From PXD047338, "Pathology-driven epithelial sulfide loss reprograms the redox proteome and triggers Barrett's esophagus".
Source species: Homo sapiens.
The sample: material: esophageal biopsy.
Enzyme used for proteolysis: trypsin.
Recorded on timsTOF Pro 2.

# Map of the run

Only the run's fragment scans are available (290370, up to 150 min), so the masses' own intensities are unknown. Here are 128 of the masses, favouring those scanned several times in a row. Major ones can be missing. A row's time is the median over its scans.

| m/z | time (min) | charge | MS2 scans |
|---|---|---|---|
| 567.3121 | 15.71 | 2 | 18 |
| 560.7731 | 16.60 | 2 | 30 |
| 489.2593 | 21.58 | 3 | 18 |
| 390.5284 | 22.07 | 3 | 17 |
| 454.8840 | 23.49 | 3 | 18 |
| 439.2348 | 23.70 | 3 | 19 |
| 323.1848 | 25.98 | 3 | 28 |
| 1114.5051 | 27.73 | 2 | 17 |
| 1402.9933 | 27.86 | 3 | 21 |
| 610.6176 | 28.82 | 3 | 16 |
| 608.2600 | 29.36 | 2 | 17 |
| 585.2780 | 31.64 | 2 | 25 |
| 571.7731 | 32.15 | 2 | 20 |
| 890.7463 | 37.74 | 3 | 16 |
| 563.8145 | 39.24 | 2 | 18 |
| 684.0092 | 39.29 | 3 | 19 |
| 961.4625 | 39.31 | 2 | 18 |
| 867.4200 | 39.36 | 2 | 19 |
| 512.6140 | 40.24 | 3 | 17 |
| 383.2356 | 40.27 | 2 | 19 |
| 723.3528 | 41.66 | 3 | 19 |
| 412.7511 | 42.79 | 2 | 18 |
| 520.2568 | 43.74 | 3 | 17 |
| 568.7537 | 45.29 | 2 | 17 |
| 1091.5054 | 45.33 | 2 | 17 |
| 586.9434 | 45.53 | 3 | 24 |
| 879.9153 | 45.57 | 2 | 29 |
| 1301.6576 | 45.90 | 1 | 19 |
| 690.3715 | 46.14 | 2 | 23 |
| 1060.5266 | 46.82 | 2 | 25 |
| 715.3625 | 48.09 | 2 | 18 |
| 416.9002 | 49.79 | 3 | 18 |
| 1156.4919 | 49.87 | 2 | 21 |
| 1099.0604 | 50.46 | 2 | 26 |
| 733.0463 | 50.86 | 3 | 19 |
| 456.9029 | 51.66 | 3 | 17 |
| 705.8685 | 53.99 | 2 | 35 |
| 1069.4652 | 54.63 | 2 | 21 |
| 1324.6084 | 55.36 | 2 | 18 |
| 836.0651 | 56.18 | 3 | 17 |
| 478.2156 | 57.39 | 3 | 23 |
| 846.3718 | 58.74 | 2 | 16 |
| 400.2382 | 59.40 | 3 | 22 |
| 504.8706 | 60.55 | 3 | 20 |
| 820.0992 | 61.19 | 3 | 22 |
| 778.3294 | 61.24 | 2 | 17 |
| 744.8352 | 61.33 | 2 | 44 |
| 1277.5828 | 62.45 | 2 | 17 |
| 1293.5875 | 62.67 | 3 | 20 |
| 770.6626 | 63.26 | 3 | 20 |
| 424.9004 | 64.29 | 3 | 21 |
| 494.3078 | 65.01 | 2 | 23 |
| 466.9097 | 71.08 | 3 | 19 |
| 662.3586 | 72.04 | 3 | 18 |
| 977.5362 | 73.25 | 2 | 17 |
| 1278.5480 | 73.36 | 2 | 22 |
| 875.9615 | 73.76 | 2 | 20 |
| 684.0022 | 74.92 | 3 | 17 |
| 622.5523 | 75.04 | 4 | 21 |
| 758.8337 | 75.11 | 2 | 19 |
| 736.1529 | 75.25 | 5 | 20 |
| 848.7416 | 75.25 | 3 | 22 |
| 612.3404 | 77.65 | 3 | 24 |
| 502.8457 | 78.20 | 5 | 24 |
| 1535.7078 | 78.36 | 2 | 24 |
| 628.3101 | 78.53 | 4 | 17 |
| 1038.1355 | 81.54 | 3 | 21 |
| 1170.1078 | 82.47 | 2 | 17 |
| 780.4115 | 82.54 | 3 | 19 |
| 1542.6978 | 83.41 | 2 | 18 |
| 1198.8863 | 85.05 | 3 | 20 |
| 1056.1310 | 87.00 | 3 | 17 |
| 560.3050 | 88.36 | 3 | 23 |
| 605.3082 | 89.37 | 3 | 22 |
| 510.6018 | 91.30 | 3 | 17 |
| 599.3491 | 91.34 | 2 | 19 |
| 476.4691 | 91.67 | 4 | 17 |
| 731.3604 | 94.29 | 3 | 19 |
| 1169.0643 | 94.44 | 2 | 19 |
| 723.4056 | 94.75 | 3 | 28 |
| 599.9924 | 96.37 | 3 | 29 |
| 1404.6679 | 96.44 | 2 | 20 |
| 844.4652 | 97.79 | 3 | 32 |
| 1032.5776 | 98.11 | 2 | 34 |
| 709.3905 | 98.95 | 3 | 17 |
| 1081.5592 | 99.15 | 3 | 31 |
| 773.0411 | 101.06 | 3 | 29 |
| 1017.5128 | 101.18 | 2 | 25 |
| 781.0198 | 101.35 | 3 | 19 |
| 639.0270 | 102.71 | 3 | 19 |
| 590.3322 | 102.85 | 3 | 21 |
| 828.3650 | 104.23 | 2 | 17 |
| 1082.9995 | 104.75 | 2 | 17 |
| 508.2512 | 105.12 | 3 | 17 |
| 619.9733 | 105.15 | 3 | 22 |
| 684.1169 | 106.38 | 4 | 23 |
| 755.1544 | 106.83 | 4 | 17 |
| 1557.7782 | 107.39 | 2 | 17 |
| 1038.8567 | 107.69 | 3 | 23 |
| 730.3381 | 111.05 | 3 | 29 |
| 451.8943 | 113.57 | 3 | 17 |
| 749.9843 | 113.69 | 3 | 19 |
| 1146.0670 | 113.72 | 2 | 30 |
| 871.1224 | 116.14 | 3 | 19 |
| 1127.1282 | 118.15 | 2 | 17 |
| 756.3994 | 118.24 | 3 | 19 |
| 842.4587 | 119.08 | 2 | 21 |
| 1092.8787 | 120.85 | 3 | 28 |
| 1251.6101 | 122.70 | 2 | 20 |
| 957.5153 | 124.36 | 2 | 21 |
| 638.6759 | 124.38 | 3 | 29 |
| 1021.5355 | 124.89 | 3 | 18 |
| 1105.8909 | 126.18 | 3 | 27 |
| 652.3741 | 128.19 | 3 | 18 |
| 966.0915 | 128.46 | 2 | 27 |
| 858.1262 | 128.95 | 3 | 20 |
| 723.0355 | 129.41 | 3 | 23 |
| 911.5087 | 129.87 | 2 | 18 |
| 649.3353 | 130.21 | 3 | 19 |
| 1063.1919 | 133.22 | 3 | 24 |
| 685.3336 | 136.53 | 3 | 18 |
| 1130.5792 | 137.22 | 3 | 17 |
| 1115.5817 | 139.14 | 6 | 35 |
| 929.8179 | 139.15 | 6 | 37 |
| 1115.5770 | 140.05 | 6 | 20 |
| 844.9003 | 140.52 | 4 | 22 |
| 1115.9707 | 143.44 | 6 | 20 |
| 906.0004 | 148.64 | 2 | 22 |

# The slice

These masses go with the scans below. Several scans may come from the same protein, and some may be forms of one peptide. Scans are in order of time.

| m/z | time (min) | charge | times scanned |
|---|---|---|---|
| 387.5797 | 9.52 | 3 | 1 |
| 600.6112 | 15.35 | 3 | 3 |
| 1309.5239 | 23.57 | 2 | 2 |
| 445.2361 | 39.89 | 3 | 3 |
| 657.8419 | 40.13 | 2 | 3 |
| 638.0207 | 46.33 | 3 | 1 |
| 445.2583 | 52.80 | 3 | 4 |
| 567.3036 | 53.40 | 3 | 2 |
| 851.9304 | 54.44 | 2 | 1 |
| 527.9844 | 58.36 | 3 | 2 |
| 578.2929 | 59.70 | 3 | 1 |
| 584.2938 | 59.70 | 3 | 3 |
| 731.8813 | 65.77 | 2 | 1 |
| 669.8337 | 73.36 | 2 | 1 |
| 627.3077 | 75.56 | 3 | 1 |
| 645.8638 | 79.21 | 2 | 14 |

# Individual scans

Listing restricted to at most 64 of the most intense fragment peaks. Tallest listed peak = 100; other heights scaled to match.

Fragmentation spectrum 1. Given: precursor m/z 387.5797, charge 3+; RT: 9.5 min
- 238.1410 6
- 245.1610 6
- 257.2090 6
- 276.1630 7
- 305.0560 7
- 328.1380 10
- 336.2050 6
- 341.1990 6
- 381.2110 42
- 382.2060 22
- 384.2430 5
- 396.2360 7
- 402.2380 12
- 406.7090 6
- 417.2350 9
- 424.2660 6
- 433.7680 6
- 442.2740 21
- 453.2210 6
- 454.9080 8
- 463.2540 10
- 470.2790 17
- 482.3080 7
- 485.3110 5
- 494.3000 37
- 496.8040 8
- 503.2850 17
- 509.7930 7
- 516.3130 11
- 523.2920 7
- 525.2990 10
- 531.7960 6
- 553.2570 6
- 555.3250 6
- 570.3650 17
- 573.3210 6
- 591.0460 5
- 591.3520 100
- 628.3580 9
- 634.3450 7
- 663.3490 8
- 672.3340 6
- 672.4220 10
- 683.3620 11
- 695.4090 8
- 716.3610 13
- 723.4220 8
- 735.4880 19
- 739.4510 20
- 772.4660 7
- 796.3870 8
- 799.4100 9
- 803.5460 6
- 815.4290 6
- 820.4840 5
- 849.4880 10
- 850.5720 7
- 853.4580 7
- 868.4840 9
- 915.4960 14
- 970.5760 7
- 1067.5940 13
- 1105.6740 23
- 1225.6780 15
Leading candidate: KKNAKPLSFK - 90%
From: Peptidyl-prolyl cis-trans isomerase FKBP3 (FKBP3, Q00688)
Fragment matches: {"381.2110": "y3", "424.2660": "b4-H2O", "442.2740": "b4", "494.3000": "y4", "570.3650": "b5", "591.3520": "y5", "772.4660": "y7-H2O"}

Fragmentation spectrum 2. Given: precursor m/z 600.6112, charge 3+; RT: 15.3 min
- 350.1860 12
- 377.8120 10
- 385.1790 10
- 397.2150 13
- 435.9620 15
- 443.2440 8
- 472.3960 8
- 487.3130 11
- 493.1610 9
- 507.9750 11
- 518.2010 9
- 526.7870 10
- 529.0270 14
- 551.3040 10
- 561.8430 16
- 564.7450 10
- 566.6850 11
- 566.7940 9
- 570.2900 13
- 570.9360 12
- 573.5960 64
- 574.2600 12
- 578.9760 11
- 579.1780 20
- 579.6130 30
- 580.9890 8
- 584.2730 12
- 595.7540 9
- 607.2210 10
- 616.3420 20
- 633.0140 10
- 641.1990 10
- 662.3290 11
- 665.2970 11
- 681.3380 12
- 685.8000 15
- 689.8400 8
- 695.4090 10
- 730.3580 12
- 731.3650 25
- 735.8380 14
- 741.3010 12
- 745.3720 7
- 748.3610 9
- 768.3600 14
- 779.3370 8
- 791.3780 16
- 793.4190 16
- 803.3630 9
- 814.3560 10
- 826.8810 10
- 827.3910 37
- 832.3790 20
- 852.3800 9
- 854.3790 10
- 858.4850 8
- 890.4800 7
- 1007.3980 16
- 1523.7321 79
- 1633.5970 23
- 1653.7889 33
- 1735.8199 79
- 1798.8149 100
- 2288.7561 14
Leading candidate: M[Oxidation]EDETQKELETM[Oxidation]RK - 90%
From: Phosphatidylinositol transfer protein beta isoform (PITPNB, P48739)
Fragment matches: {"397.2150": "y6 2+", "551.3040": "y4", "616.3420": "y5-CH4SO", "662.3290": "y5-H2O", "793.4190": "y6", "814.3560": "b7-CH4SO", "826.8810": "y13 2+", "1007.3980": "b8", "1523.7321": "y12"}

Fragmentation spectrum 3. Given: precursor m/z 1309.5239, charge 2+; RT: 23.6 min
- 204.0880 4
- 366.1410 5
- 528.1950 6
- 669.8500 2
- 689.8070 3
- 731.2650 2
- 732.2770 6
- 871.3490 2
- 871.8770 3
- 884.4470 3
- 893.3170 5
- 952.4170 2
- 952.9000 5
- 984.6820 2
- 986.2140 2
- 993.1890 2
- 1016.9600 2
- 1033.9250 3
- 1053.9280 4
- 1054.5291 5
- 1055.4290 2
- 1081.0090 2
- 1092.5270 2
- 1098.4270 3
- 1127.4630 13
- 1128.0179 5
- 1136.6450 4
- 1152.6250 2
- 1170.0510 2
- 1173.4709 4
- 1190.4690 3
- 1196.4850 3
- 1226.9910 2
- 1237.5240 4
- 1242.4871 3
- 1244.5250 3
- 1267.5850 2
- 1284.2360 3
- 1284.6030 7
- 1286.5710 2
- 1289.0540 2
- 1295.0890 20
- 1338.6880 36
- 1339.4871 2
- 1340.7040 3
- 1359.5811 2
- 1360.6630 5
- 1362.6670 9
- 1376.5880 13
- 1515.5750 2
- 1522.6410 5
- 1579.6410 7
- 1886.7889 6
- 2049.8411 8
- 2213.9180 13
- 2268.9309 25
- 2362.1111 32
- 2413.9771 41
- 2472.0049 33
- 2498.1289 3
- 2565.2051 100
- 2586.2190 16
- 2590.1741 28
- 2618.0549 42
Leading candidate: unknown

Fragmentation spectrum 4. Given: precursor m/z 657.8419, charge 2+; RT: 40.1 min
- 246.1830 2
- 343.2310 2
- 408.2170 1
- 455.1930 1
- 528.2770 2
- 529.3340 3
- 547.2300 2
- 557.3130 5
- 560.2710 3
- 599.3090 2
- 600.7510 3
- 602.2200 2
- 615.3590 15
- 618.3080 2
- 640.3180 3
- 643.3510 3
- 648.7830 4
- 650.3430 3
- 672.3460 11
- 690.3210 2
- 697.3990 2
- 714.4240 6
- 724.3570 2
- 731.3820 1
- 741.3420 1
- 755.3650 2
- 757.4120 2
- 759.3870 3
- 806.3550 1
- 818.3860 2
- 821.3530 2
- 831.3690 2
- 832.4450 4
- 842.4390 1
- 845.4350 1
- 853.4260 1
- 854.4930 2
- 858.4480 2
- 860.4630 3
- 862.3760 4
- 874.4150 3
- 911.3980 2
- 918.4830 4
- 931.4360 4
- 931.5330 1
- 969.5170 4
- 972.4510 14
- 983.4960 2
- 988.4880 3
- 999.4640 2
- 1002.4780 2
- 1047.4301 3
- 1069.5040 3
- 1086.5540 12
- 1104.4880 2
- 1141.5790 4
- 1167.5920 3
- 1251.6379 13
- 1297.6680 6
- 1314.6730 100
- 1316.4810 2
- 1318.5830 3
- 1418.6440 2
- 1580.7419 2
Leading candidate: GRVPFN[Deamidated]GQDPVK - 50% / other - 50%
From: Elafin (PI3, P19957), if the peptide is right
Fragment matches: {"246.1830": "y2", "343.2310": "y3", "557.3130": "b5", "643.3510": "y6", "672.3460": "b6", "741.3420": "y7-NH3", "972.4510": "b9", "1002.4780": "y9", "1069.5040": "b10", "1314.6730": "prec"}

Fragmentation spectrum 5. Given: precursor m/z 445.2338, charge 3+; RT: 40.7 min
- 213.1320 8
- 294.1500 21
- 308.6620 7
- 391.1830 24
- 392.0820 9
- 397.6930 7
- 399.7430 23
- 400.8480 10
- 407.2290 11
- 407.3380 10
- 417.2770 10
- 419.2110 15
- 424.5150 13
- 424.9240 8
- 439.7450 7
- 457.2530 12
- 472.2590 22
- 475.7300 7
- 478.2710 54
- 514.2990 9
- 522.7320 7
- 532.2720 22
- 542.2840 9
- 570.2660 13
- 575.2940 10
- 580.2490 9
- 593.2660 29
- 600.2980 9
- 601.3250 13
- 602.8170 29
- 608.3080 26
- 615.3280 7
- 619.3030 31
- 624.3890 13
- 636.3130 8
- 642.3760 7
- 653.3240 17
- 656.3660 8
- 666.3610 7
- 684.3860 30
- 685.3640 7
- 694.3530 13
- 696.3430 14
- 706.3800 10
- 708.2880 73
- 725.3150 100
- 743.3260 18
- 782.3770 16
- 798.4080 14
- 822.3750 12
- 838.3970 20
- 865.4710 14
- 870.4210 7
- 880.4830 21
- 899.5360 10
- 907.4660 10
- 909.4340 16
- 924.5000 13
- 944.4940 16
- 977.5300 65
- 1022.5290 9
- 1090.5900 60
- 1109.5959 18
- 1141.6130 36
Leading candidate: ENLDRDIALM[Oxidation]K - 99%
From: Prothrombin (F2, P00734)
Fragment matches: {"294.1500": "y2", "407.2290": "y3", "478.2710": "y4", "602.8170": "y10 2+", "642.3760": "y6-CH4SO", "706.3800": "y6", "725.3150": "b6-H2O", "743.3260": "b6", "838.3970": "b7-H2O", "909.4340": "b8-H2O", "1022.5290": "b9-H2O", "1090.5900": "y9"}

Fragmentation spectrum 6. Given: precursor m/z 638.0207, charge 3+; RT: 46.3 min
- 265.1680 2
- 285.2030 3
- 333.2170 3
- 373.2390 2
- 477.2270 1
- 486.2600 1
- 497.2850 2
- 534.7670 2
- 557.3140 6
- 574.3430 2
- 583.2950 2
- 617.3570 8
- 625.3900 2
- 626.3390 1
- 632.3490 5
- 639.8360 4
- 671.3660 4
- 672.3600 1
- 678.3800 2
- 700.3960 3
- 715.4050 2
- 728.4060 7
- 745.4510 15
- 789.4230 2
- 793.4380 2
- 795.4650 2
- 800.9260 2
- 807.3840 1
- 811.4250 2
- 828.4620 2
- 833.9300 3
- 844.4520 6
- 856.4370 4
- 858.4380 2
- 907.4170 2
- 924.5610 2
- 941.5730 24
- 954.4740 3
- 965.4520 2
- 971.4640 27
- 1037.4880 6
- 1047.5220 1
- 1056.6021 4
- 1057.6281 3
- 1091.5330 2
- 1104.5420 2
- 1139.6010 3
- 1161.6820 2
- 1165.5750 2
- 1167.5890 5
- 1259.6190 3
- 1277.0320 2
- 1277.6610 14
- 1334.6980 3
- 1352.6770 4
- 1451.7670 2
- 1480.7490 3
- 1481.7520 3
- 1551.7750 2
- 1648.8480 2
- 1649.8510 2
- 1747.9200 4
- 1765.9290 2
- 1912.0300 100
Leading candidate: GRVPFNGQDPVKGQVSVK - 99%
From: Elafin (PI3, P19957)
Fragment matches: {"285.2030": "a3", "333.2170": "y3", "373.2390": "y7 2+", "477.2270": "b9-H2O 2+", "534.7670": "b10 2+", "557.3140": "b5", "617.3570": "y6", "632.3490": "prec-NH3 3+", "639.8360": "b12-NH3 2+", "671.3660": "b6", "678.3800": "y13 2+", "745.4510": "y7", "833.9300": "b16 2+", "856.4370": "b8", "924.5610": "y9-NH3", "941.5730": "y9", "971.4640": "b9", "1056.6021": "y10", "1167.5890": "b11", "1277.6610": "b12-H2O", "1334.6980": "b13-H2O", "1480.7490": "b14", "1481.7520": "b14 iso1", "1648.8480": "b16-H2O", "1649.8510": "b16-NH3", "1747.9200": "b17-H2O", "1765.9290": "b17", "1912.0300": "prec"}

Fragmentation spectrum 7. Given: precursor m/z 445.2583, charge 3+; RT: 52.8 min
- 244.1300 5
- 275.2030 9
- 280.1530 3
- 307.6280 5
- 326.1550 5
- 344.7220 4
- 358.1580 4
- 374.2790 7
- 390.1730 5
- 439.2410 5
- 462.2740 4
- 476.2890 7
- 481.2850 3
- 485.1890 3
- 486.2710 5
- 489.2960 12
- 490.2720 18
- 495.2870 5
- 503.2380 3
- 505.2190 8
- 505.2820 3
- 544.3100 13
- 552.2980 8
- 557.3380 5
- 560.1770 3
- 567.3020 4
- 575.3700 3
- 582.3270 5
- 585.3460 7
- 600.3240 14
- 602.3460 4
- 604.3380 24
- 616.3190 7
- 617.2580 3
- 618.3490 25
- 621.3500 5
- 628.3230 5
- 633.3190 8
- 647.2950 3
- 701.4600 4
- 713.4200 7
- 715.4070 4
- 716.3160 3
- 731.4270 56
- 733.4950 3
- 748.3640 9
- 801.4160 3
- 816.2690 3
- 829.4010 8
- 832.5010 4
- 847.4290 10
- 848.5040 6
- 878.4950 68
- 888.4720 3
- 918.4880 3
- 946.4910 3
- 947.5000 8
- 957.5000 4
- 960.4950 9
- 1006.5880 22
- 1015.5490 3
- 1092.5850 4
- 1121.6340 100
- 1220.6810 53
Leading candidate: LVDKFLEDVKK - 99%
From: Alpha-1-antitrypsin (SERPINA1, P01009)
Fragment matches: {"244.1300": "internal DK", "275.2030": "y2", "358.1580": "internal LED", "374.2790": "y3", "489.2960": "y4", "495.2870": "y8-NH3 2+", "552.2980": "y9-H2O 2+", "585.3460": "b5-H2O", "600.3240": "y5-H2O", "602.3460": "y10-NH3 2+", "618.3490": "y5", "713.4200": "y6-H2O", "731.4270": "y6", "878.4950": "y7", "960.4950": "b8", "1006.5880": "y8", "1121.6340": "y9", "1220.6810": "y10"}

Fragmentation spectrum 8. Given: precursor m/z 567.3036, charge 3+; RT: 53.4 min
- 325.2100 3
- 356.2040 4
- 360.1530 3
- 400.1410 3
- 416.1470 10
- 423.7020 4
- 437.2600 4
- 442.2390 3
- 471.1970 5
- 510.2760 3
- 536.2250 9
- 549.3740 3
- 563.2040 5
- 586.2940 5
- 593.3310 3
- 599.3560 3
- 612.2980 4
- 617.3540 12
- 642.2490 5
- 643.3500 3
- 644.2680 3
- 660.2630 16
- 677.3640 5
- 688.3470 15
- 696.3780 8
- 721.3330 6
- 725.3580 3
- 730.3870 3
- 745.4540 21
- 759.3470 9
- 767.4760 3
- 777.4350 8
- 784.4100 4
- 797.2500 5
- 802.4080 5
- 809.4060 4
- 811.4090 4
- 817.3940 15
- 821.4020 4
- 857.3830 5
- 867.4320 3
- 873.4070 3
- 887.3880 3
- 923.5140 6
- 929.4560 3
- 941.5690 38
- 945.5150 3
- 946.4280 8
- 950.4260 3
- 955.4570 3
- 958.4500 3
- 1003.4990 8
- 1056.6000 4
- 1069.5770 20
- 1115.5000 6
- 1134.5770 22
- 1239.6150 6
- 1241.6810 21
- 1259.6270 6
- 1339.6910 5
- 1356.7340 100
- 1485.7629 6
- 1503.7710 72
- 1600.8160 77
Relative to scan 6, the neutral mass is about 212.15 Da lighter. The peaks in common include scan 6's y6, y7, y9 and y10. Shifted by that mass: scan 6's b11 to 955.4570 (b9 here).
Leading candidate: VPFN[Deamidated]GQDPVKGQVSVK - 98%
From: Elafin (PI3, P19957)
Fragment matches: {"360.1530": "internal PFN[Deamidated]", "599.3560": "y6-H2O", "617.3540": "y6", "660.2630": "internal PFN[Deamidated]GQD", "745.4540": "y7", "941.5690": "y9", "955.4570": "b9", "1056.6000": "y10", "1241.6810": "y12", "1339.6910": "y13-NH3", "1356.7340": "y13", "1485.7629": "y14-H2O", "1503.7710": "y14", "1600.8160": "y15"}

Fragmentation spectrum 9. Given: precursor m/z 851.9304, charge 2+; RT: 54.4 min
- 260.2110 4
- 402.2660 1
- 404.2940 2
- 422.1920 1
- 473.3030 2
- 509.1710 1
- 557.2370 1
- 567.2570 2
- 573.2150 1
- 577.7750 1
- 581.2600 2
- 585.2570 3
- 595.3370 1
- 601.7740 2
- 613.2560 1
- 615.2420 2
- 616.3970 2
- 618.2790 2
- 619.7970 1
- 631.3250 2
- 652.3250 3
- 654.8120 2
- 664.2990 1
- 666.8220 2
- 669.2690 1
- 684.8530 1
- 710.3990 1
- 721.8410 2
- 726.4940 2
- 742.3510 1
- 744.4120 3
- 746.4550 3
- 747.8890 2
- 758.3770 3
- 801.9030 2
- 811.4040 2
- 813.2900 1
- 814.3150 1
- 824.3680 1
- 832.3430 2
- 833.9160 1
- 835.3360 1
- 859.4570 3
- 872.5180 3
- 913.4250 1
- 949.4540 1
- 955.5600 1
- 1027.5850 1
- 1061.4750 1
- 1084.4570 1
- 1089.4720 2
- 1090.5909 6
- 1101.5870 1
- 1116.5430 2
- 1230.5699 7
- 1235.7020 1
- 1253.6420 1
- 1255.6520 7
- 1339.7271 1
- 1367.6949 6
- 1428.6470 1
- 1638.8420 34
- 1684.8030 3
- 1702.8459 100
Leading candidate: TSFNYAM[Oxidation]KEAAAAALK - 90%
From: NAD(P)H dehydrogenase [quinone] 1 (NQO1, P15559)
Fragment matches: {"402.2660": "y4", "473.3030": "y5", "585.2570": "a5", "613.2560": "b5", "744.4120": "y8", "814.3150": "b7-NH3", "872.5180": "y9", "1090.5909": "y11", "1230.5699": "b11", "1253.6420": "y12", "1367.6949": "y13"}

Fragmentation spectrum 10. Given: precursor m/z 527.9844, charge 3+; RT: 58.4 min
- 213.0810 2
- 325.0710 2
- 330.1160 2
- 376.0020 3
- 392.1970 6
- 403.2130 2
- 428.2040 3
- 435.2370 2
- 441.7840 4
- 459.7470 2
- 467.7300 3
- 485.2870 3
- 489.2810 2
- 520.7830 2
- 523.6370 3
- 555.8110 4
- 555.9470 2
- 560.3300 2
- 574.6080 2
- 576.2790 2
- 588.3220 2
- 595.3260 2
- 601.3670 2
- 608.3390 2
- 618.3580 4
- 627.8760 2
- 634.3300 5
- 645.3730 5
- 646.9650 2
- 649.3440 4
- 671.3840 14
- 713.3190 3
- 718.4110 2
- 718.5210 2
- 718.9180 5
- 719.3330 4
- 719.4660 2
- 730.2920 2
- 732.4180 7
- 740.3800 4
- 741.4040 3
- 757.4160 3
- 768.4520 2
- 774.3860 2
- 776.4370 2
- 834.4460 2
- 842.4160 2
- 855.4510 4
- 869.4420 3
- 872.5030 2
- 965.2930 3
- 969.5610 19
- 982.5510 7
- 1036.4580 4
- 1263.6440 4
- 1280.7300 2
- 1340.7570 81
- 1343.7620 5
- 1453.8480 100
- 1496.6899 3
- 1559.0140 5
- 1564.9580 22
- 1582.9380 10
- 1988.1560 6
Leading candidate: KLSQRPTVAELLAR - 90%
From: Phosphatase and actin regulator 4 (PHACTR4, Q8IZ21)
Fragment matches: {"485.2870": "y9 2+", "555.8110": "b10 2+", "601.3670": "y5", "618.3580": "y11-H2O 2+", "718.4110": "y13-H2O 2+", "718.9180": "y13-NH3 2+", "872.5030": "y8", "969.5610": "y9", "1340.7570": "y12", "1453.8480": "y13"}

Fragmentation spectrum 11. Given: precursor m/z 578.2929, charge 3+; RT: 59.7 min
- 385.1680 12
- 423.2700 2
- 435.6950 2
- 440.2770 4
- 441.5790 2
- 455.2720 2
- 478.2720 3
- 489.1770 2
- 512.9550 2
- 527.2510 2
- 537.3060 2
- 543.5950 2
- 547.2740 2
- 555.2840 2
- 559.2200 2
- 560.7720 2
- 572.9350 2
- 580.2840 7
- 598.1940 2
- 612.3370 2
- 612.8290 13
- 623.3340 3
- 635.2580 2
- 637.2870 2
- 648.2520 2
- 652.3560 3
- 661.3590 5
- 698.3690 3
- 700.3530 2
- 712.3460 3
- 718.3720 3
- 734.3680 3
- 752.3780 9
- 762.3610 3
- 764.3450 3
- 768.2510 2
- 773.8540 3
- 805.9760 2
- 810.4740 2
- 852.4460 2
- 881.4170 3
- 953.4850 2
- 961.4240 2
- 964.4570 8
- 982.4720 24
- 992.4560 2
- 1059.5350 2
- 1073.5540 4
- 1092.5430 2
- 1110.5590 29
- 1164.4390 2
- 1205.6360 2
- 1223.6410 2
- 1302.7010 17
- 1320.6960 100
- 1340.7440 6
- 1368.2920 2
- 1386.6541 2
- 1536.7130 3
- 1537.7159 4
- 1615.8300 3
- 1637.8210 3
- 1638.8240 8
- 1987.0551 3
Leading candidate: [Glu->pyro-Glu]-ESDVPLKTEEFEVTK - 70% / other - 30%
From: Myeloid-derived growth factor (MYDGF, Q969H8), if the peptide is right
Fragment matches: {"547.2740": "y9-NH3 2+", "612.3370": "y10 2+", "623.3340": "y5", "698.3690": "internal PLKTEE", "734.3680": "b7-NH3", "752.3780": "y6", "852.4460": "b8", "881.4170": "y7", "964.4570": "b9-NH3", "982.4720": "y8", "1092.5430": "y9-H2O", "1110.5590": "y9", "1205.6360": "y10-H2O", "1223.6410": "y10", "1302.7010": "y11-H2O", "1320.6960": "y11", "1386.6541": "b12"}

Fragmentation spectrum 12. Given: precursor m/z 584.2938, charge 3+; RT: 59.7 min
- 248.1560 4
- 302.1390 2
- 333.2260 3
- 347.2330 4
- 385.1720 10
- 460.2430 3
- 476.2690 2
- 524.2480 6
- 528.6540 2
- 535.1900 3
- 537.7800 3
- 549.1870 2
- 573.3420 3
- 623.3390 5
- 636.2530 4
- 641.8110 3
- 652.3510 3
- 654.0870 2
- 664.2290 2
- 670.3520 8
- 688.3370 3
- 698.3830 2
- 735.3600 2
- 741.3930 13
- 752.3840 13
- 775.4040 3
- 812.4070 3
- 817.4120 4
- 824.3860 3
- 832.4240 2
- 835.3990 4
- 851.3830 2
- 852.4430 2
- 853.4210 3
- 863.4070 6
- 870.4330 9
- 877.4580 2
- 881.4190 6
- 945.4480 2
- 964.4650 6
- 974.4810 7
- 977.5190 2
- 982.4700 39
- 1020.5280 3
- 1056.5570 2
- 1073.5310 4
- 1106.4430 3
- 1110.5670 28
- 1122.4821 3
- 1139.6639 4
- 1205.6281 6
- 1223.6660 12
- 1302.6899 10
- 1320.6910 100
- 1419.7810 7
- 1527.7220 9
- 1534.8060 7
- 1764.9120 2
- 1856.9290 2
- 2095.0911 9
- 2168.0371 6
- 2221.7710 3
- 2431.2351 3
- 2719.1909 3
Leading candidate: ESDVPLKTEEFEVTK - 99%
From: Myeloid-derived growth factor (MYDGF, Q969H8)
Fragment matches: {"248.1560": "y2", "347.2330": "y3", "476.2690": "y4", "623.3390": "y5", "652.3510": "y11-NH3 2+", "735.3600": "y6-NH3", "752.3840": "y6", "852.4430": "b8-H2O", "853.4210": "b8-NH3", "863.4070": "y7-H2O", "881.4190": "y7", "964.4650": "y8-H2O", "982.4700": "y8", "1110.5670": "y9", "1205.6281": "y10-H2O", "1223.6660": "y10", "1302.6899": "y11-H2O", "1320.6910": "y11", "1419.7810": "y12", "1534.8060": "y13"}

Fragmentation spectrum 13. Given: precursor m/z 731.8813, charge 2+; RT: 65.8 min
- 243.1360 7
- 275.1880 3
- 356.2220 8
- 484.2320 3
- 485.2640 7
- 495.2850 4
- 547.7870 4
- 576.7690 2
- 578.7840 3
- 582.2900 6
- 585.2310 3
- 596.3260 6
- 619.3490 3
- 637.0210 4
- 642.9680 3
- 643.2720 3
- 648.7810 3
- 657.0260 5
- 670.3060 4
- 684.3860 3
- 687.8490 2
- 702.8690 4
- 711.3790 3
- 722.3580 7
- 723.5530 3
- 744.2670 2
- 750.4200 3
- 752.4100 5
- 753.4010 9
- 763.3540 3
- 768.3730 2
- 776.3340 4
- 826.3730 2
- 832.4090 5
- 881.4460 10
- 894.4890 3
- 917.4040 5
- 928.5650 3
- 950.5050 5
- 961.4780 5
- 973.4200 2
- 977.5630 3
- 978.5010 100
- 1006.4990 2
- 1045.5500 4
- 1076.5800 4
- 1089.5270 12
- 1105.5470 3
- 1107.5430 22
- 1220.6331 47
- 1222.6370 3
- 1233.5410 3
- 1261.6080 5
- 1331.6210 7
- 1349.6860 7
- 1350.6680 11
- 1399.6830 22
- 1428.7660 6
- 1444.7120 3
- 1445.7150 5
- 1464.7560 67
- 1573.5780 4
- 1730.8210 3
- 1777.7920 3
Leading candidate: LEIEPEWAYGKK - 99%
From: Peptidyl-prolyl cis-trans isomerase FKBP3 (FKBP3, Q00688)
Fragment matches: {"243.1360": "b2", "356.2220": "b3", "485.2640": "b4", "495.2850": "y4", "752.4100": "y6", "881.4460": "y7", "961.4780": "y8-NH3", "978.5010": "y8", "1089.5270": "y9-H2O", "1107.5430": "y9", "1220.6331": "y10", "1349.6860": "y11"}

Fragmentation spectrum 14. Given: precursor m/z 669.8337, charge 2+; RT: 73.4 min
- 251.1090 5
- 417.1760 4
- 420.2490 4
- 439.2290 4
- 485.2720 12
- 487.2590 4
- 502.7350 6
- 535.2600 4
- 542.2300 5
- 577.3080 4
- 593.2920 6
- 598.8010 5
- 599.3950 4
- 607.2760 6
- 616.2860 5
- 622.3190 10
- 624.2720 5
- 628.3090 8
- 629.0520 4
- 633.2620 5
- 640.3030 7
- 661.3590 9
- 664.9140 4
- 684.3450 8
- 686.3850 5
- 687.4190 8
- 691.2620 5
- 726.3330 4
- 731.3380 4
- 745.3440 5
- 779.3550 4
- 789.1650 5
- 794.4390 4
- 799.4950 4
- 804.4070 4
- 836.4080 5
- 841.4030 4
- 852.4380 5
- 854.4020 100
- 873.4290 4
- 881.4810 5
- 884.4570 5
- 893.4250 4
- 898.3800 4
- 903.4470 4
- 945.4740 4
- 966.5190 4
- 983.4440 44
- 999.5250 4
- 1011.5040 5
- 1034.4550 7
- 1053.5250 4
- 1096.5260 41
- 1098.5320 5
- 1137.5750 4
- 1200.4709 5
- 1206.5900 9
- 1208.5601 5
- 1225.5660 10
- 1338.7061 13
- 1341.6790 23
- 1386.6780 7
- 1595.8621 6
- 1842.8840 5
Against scan 13, the neutral mass is about 124.10 Da lighter. Shifted by that mass: scan 13's y6 to 628.3090 (y5 here), y8 to 854.4020 (y7 here), y9 to 983.4440 (y8 here), y10 to 1096.5260 (y9 here), y11 to 1225.5660 (y10 here).
Leading candidate: LEIEPEW[Trp->Kynurenin]AYGK - 85% / other - 15%
From: Peptidyl-prolyl cis-trans isomerase FKBP3 (FKBP3, Q00688)
Fragment matches: {"417.1760": "internal PEW[Trp->Kynurenin]", "628.3090": "y5", "854.4020": "y7", "983.4440": "y8", "1096.5260": "y9", "1225.5660": "y10"}

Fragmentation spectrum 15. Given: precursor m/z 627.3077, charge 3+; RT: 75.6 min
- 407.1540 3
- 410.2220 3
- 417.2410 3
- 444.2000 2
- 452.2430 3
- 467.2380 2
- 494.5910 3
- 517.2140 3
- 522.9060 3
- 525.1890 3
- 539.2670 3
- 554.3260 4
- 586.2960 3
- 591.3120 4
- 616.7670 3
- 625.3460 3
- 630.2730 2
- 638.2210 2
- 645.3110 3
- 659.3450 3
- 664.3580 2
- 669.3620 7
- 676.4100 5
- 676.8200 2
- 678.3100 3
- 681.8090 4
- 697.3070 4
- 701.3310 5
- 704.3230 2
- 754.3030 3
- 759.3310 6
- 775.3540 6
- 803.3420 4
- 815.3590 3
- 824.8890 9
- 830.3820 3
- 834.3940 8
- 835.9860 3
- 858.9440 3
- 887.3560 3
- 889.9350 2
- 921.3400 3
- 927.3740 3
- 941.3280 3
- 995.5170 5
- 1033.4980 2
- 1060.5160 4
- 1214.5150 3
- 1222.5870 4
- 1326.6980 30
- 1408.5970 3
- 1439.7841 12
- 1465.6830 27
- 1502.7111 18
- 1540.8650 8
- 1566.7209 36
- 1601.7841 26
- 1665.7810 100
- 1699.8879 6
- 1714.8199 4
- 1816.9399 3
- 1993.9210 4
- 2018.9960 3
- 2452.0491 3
Leading candidate: TIVTNEYM[Oxidation]KDDFFIK - 99%
From: Phosphatidylinositol transfer protein beta isoform (PITPNB, P48739)
Fragment matches: {"407.1540": "internal NEY", "554.3260": "y4", "669.3620": "y5", "775.3540": "y12-NH3 2+", "824.8890": "y13-NH3 2+", "889.9350": "y14 2+", "995.5170": "y8-CH4SO", "1222.5870": "y9", "1465.6830": "y11", "1502.7111": "y12-CH4SO", "1566.7209": "y12", "1601.7841": "y13-CH4SO", "1665.7810": "y13"}

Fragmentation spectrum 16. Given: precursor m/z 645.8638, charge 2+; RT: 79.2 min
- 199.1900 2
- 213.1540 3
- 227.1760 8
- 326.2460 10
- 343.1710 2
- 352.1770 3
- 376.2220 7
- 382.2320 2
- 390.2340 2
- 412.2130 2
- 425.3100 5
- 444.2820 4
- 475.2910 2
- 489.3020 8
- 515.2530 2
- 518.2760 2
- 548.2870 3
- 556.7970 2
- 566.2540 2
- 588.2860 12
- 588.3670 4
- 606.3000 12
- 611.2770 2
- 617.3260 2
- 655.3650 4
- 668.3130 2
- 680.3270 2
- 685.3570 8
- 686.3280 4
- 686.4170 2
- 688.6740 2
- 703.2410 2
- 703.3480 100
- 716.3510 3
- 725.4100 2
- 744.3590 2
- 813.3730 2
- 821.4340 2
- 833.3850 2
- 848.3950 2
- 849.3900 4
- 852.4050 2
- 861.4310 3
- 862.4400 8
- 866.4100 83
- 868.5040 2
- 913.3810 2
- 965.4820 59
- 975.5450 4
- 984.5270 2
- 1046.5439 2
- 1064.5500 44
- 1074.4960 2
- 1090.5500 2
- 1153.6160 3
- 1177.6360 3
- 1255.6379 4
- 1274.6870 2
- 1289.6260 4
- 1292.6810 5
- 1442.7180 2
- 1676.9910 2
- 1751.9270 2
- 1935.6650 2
Leading candidate: LLVVYPW[Oxidation]TQR - 70% / other - 30%
From: Hemoglobin subunit beta (HBB, P68871) (or a close relative), if the peptide is right
Fragment matches: {"227.1760": "b2", "326.2460": "b3", "343.1710": "y5-H2O 2+", "352.1770": "y5 2+", "425.3100": "b4", "475.2910": "internal LVVY", "588.2860": "y4-H2O", "588.3670": "b5", "606.3000": "y4", "686.3280": "y5-NH3", "703.3480": "y5", "848.3950": "y6-H2O", "849.3900": "y6-NH3", "866.4100": "y6", "965.4820": "y7", "1046.5439": "y8-H2O", "1064.5500": "y8", "1177.6360": "y9"}

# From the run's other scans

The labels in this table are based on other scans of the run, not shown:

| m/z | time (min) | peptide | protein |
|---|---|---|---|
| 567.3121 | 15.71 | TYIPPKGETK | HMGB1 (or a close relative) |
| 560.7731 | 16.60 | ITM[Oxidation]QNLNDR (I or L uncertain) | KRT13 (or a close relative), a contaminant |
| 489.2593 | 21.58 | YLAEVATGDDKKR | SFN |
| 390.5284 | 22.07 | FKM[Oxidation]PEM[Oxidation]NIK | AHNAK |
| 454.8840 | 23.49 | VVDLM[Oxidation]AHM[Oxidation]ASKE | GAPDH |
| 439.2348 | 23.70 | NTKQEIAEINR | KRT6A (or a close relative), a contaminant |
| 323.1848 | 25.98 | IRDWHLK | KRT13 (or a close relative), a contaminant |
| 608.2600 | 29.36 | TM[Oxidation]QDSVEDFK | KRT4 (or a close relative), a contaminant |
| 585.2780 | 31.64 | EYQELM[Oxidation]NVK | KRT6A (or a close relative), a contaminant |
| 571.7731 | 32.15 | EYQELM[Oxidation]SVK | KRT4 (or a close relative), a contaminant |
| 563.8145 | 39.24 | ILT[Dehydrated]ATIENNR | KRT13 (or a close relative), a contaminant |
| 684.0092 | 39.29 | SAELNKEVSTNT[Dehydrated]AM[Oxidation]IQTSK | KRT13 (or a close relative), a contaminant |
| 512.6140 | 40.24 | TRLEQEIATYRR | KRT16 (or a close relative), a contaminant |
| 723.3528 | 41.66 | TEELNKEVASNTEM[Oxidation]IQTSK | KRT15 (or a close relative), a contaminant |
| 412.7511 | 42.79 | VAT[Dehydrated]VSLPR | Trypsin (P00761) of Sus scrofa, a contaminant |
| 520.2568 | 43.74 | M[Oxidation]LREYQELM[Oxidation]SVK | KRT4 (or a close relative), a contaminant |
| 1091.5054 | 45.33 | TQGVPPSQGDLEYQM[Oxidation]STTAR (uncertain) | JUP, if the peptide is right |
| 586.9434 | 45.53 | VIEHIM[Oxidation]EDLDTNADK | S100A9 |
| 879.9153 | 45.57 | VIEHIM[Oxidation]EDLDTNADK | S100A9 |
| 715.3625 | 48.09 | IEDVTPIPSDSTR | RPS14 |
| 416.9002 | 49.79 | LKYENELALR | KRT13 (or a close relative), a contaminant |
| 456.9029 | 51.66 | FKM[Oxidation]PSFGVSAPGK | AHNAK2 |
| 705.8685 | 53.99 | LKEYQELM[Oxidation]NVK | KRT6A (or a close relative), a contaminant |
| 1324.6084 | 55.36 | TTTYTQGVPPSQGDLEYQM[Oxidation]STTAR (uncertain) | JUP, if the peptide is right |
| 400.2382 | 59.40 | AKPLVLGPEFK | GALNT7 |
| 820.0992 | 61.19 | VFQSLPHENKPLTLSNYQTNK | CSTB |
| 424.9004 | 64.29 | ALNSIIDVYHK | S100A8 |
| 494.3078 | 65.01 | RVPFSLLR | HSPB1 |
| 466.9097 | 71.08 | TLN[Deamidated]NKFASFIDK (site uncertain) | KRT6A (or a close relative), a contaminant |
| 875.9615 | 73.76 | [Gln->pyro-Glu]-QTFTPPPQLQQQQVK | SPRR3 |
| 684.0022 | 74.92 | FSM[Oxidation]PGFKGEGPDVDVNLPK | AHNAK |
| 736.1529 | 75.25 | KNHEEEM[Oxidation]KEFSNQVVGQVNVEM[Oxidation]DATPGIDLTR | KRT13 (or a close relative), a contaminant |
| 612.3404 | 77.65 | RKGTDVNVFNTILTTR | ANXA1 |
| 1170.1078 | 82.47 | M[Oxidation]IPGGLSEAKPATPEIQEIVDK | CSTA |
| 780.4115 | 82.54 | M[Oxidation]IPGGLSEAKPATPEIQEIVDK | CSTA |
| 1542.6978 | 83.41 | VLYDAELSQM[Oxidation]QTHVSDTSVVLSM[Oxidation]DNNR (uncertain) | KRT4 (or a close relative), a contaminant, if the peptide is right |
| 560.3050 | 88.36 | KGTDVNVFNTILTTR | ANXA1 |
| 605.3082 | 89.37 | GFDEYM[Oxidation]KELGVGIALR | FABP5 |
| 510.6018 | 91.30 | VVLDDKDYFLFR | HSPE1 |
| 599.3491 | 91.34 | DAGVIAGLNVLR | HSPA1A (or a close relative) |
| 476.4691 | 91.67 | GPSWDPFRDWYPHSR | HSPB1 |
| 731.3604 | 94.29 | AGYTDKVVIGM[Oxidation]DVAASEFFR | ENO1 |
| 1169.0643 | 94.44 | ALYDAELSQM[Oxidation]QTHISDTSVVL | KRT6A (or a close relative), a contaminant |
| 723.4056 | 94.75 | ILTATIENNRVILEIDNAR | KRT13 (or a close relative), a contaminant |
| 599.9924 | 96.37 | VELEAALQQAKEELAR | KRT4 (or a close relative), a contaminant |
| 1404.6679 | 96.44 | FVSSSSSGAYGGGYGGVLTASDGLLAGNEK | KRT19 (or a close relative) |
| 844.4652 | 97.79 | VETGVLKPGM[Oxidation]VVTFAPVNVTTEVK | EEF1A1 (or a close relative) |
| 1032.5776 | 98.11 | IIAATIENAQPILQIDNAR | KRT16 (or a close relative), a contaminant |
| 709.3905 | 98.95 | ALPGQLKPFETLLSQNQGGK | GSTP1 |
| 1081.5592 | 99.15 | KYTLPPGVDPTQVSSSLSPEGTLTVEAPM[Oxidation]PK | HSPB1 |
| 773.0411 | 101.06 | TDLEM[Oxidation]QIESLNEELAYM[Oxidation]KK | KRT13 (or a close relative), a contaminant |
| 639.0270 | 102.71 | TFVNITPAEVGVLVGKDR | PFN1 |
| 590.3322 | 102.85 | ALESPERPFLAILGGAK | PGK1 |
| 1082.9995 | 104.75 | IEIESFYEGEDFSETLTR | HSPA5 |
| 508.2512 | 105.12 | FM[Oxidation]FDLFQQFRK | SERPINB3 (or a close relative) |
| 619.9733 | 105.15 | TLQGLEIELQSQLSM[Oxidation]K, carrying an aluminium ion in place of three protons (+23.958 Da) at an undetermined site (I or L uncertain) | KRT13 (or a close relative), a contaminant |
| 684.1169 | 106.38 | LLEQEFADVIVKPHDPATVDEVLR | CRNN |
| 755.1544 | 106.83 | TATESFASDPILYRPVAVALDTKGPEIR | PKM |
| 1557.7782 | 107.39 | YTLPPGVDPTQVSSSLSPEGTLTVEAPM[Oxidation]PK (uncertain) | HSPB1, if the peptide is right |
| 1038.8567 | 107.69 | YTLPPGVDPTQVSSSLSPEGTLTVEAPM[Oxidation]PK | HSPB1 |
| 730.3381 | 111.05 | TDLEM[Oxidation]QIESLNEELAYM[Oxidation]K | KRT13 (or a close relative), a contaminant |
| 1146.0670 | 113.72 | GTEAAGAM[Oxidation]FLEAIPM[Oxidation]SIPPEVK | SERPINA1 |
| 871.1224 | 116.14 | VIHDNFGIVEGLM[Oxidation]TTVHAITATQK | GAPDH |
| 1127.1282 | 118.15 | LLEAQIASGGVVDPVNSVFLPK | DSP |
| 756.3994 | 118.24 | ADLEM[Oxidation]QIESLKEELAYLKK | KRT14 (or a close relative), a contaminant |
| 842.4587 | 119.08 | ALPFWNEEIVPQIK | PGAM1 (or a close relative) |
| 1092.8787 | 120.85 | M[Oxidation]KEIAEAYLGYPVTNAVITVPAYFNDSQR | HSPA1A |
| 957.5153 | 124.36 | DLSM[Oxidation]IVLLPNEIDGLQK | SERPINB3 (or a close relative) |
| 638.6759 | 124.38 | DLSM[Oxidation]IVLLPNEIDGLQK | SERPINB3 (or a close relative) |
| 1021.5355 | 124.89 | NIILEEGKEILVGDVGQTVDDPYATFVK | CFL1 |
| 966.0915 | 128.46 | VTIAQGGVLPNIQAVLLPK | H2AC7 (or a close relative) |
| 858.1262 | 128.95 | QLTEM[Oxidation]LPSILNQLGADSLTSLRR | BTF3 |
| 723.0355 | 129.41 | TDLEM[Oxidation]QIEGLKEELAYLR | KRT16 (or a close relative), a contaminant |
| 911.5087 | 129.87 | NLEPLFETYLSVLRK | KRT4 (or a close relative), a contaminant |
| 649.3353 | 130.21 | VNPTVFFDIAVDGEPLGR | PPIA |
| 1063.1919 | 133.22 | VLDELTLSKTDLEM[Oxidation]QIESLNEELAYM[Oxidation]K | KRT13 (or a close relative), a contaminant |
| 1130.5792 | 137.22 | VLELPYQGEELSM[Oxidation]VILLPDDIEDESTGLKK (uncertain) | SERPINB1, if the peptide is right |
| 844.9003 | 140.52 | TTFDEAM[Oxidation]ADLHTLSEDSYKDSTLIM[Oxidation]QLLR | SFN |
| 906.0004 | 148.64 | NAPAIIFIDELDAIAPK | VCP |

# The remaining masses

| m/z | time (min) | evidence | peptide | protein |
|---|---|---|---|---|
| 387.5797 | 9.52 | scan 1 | KKNAKPLSFK | FKBP3 |
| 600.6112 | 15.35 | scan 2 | M[Oxidation]EDETQKELETM[Oxidation]RK | PITPNB |
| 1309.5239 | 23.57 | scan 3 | unlabelled | - |
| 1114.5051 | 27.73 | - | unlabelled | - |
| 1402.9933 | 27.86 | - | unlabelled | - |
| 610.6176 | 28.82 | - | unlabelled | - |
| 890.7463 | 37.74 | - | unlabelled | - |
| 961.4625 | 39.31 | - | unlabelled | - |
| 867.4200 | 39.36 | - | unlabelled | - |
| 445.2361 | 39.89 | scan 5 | ENLDRDIALM[Oxidation]K | F2 |
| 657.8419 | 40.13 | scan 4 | GRVPFN[Deamidated]GQDPVK (uncertain) | PI3, if the peptide is right |
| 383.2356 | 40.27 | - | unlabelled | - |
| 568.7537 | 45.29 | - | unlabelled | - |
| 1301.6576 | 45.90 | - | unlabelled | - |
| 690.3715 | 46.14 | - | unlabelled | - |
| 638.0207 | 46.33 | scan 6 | GRVPFNGQDPVKGQVSVK | PI3 |
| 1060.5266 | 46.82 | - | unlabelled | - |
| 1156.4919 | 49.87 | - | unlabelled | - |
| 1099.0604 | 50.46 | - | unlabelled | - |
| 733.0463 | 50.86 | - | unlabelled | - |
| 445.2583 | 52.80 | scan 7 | LVDKFLEDVKK | SERPINA1 |
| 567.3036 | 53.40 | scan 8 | VPFN[Deamidated]GQDPVKGQVSVK | PI3 |
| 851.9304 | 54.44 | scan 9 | TSFNYAM[Oxidation]KEAAAAALK | NQO1 |
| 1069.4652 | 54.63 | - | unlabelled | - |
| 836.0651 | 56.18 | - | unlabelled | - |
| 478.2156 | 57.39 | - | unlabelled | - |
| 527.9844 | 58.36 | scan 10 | KLSQRPTVAELLAR | PHACTR4 |
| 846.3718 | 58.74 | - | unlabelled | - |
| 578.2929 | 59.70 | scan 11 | [Glu->pyro-Glu]-ESDVPLKTEEFEVTK (uncertain) | MYDGF, if the peptide is right |
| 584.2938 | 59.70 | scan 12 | ESDVPLKTEEFEVTK | MYDGF |
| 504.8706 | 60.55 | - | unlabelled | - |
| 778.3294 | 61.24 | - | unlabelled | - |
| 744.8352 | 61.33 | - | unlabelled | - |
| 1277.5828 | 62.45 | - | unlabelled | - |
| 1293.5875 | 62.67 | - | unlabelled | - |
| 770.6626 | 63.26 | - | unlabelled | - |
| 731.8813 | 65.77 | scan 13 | LEIEPEWAYGKK | FKBP3 |
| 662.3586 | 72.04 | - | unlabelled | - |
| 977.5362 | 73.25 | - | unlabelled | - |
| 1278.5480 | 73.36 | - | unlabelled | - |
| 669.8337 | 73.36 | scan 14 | LEIEPEW[Trp->Kynurenin]AYGK | FKBP3 |
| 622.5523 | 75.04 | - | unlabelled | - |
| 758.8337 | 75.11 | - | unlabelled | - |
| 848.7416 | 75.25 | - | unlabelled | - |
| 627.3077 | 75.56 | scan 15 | TIVTNEYM[Oxidation]KDDFFIK | PITPNB |
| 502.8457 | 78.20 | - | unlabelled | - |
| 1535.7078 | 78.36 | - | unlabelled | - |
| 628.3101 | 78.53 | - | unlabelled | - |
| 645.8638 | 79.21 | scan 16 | LLVVYPW[Oxidation]TQR (uncertain) | HBB (or a close relative), if the peptide is right |
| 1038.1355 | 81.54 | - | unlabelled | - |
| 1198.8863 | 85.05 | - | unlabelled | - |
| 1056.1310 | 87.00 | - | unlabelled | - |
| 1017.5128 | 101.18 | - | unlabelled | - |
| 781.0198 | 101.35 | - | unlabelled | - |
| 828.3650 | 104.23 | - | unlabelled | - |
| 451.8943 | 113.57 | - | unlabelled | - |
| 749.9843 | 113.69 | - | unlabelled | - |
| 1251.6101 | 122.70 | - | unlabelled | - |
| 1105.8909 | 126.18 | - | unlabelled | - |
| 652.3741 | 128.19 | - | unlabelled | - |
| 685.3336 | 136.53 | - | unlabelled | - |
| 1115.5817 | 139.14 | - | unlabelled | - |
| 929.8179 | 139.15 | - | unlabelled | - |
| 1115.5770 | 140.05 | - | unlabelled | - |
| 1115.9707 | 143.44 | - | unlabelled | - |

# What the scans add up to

- Scans 1, 13 and 14: 3 peptides of Peptidyl-prolyl cis-trans isomerase FKBP3 (FKBP3, Q00688). These scans cover residues 156-165 and 190-201 of its 224 residues.
- Scans 2 and 15: 2 peptides of Phosphatidylinositol transfer protein beta isoform (PITPNB, P48739). These scans cover residues 96-110 and 246-259 of its 271 residues.
- Scans 6 and 8: 2 peptides of Elafin (PI3, P19957). These scans cover residues 37-54 of its 117 residues. Scan 4 may belong here too.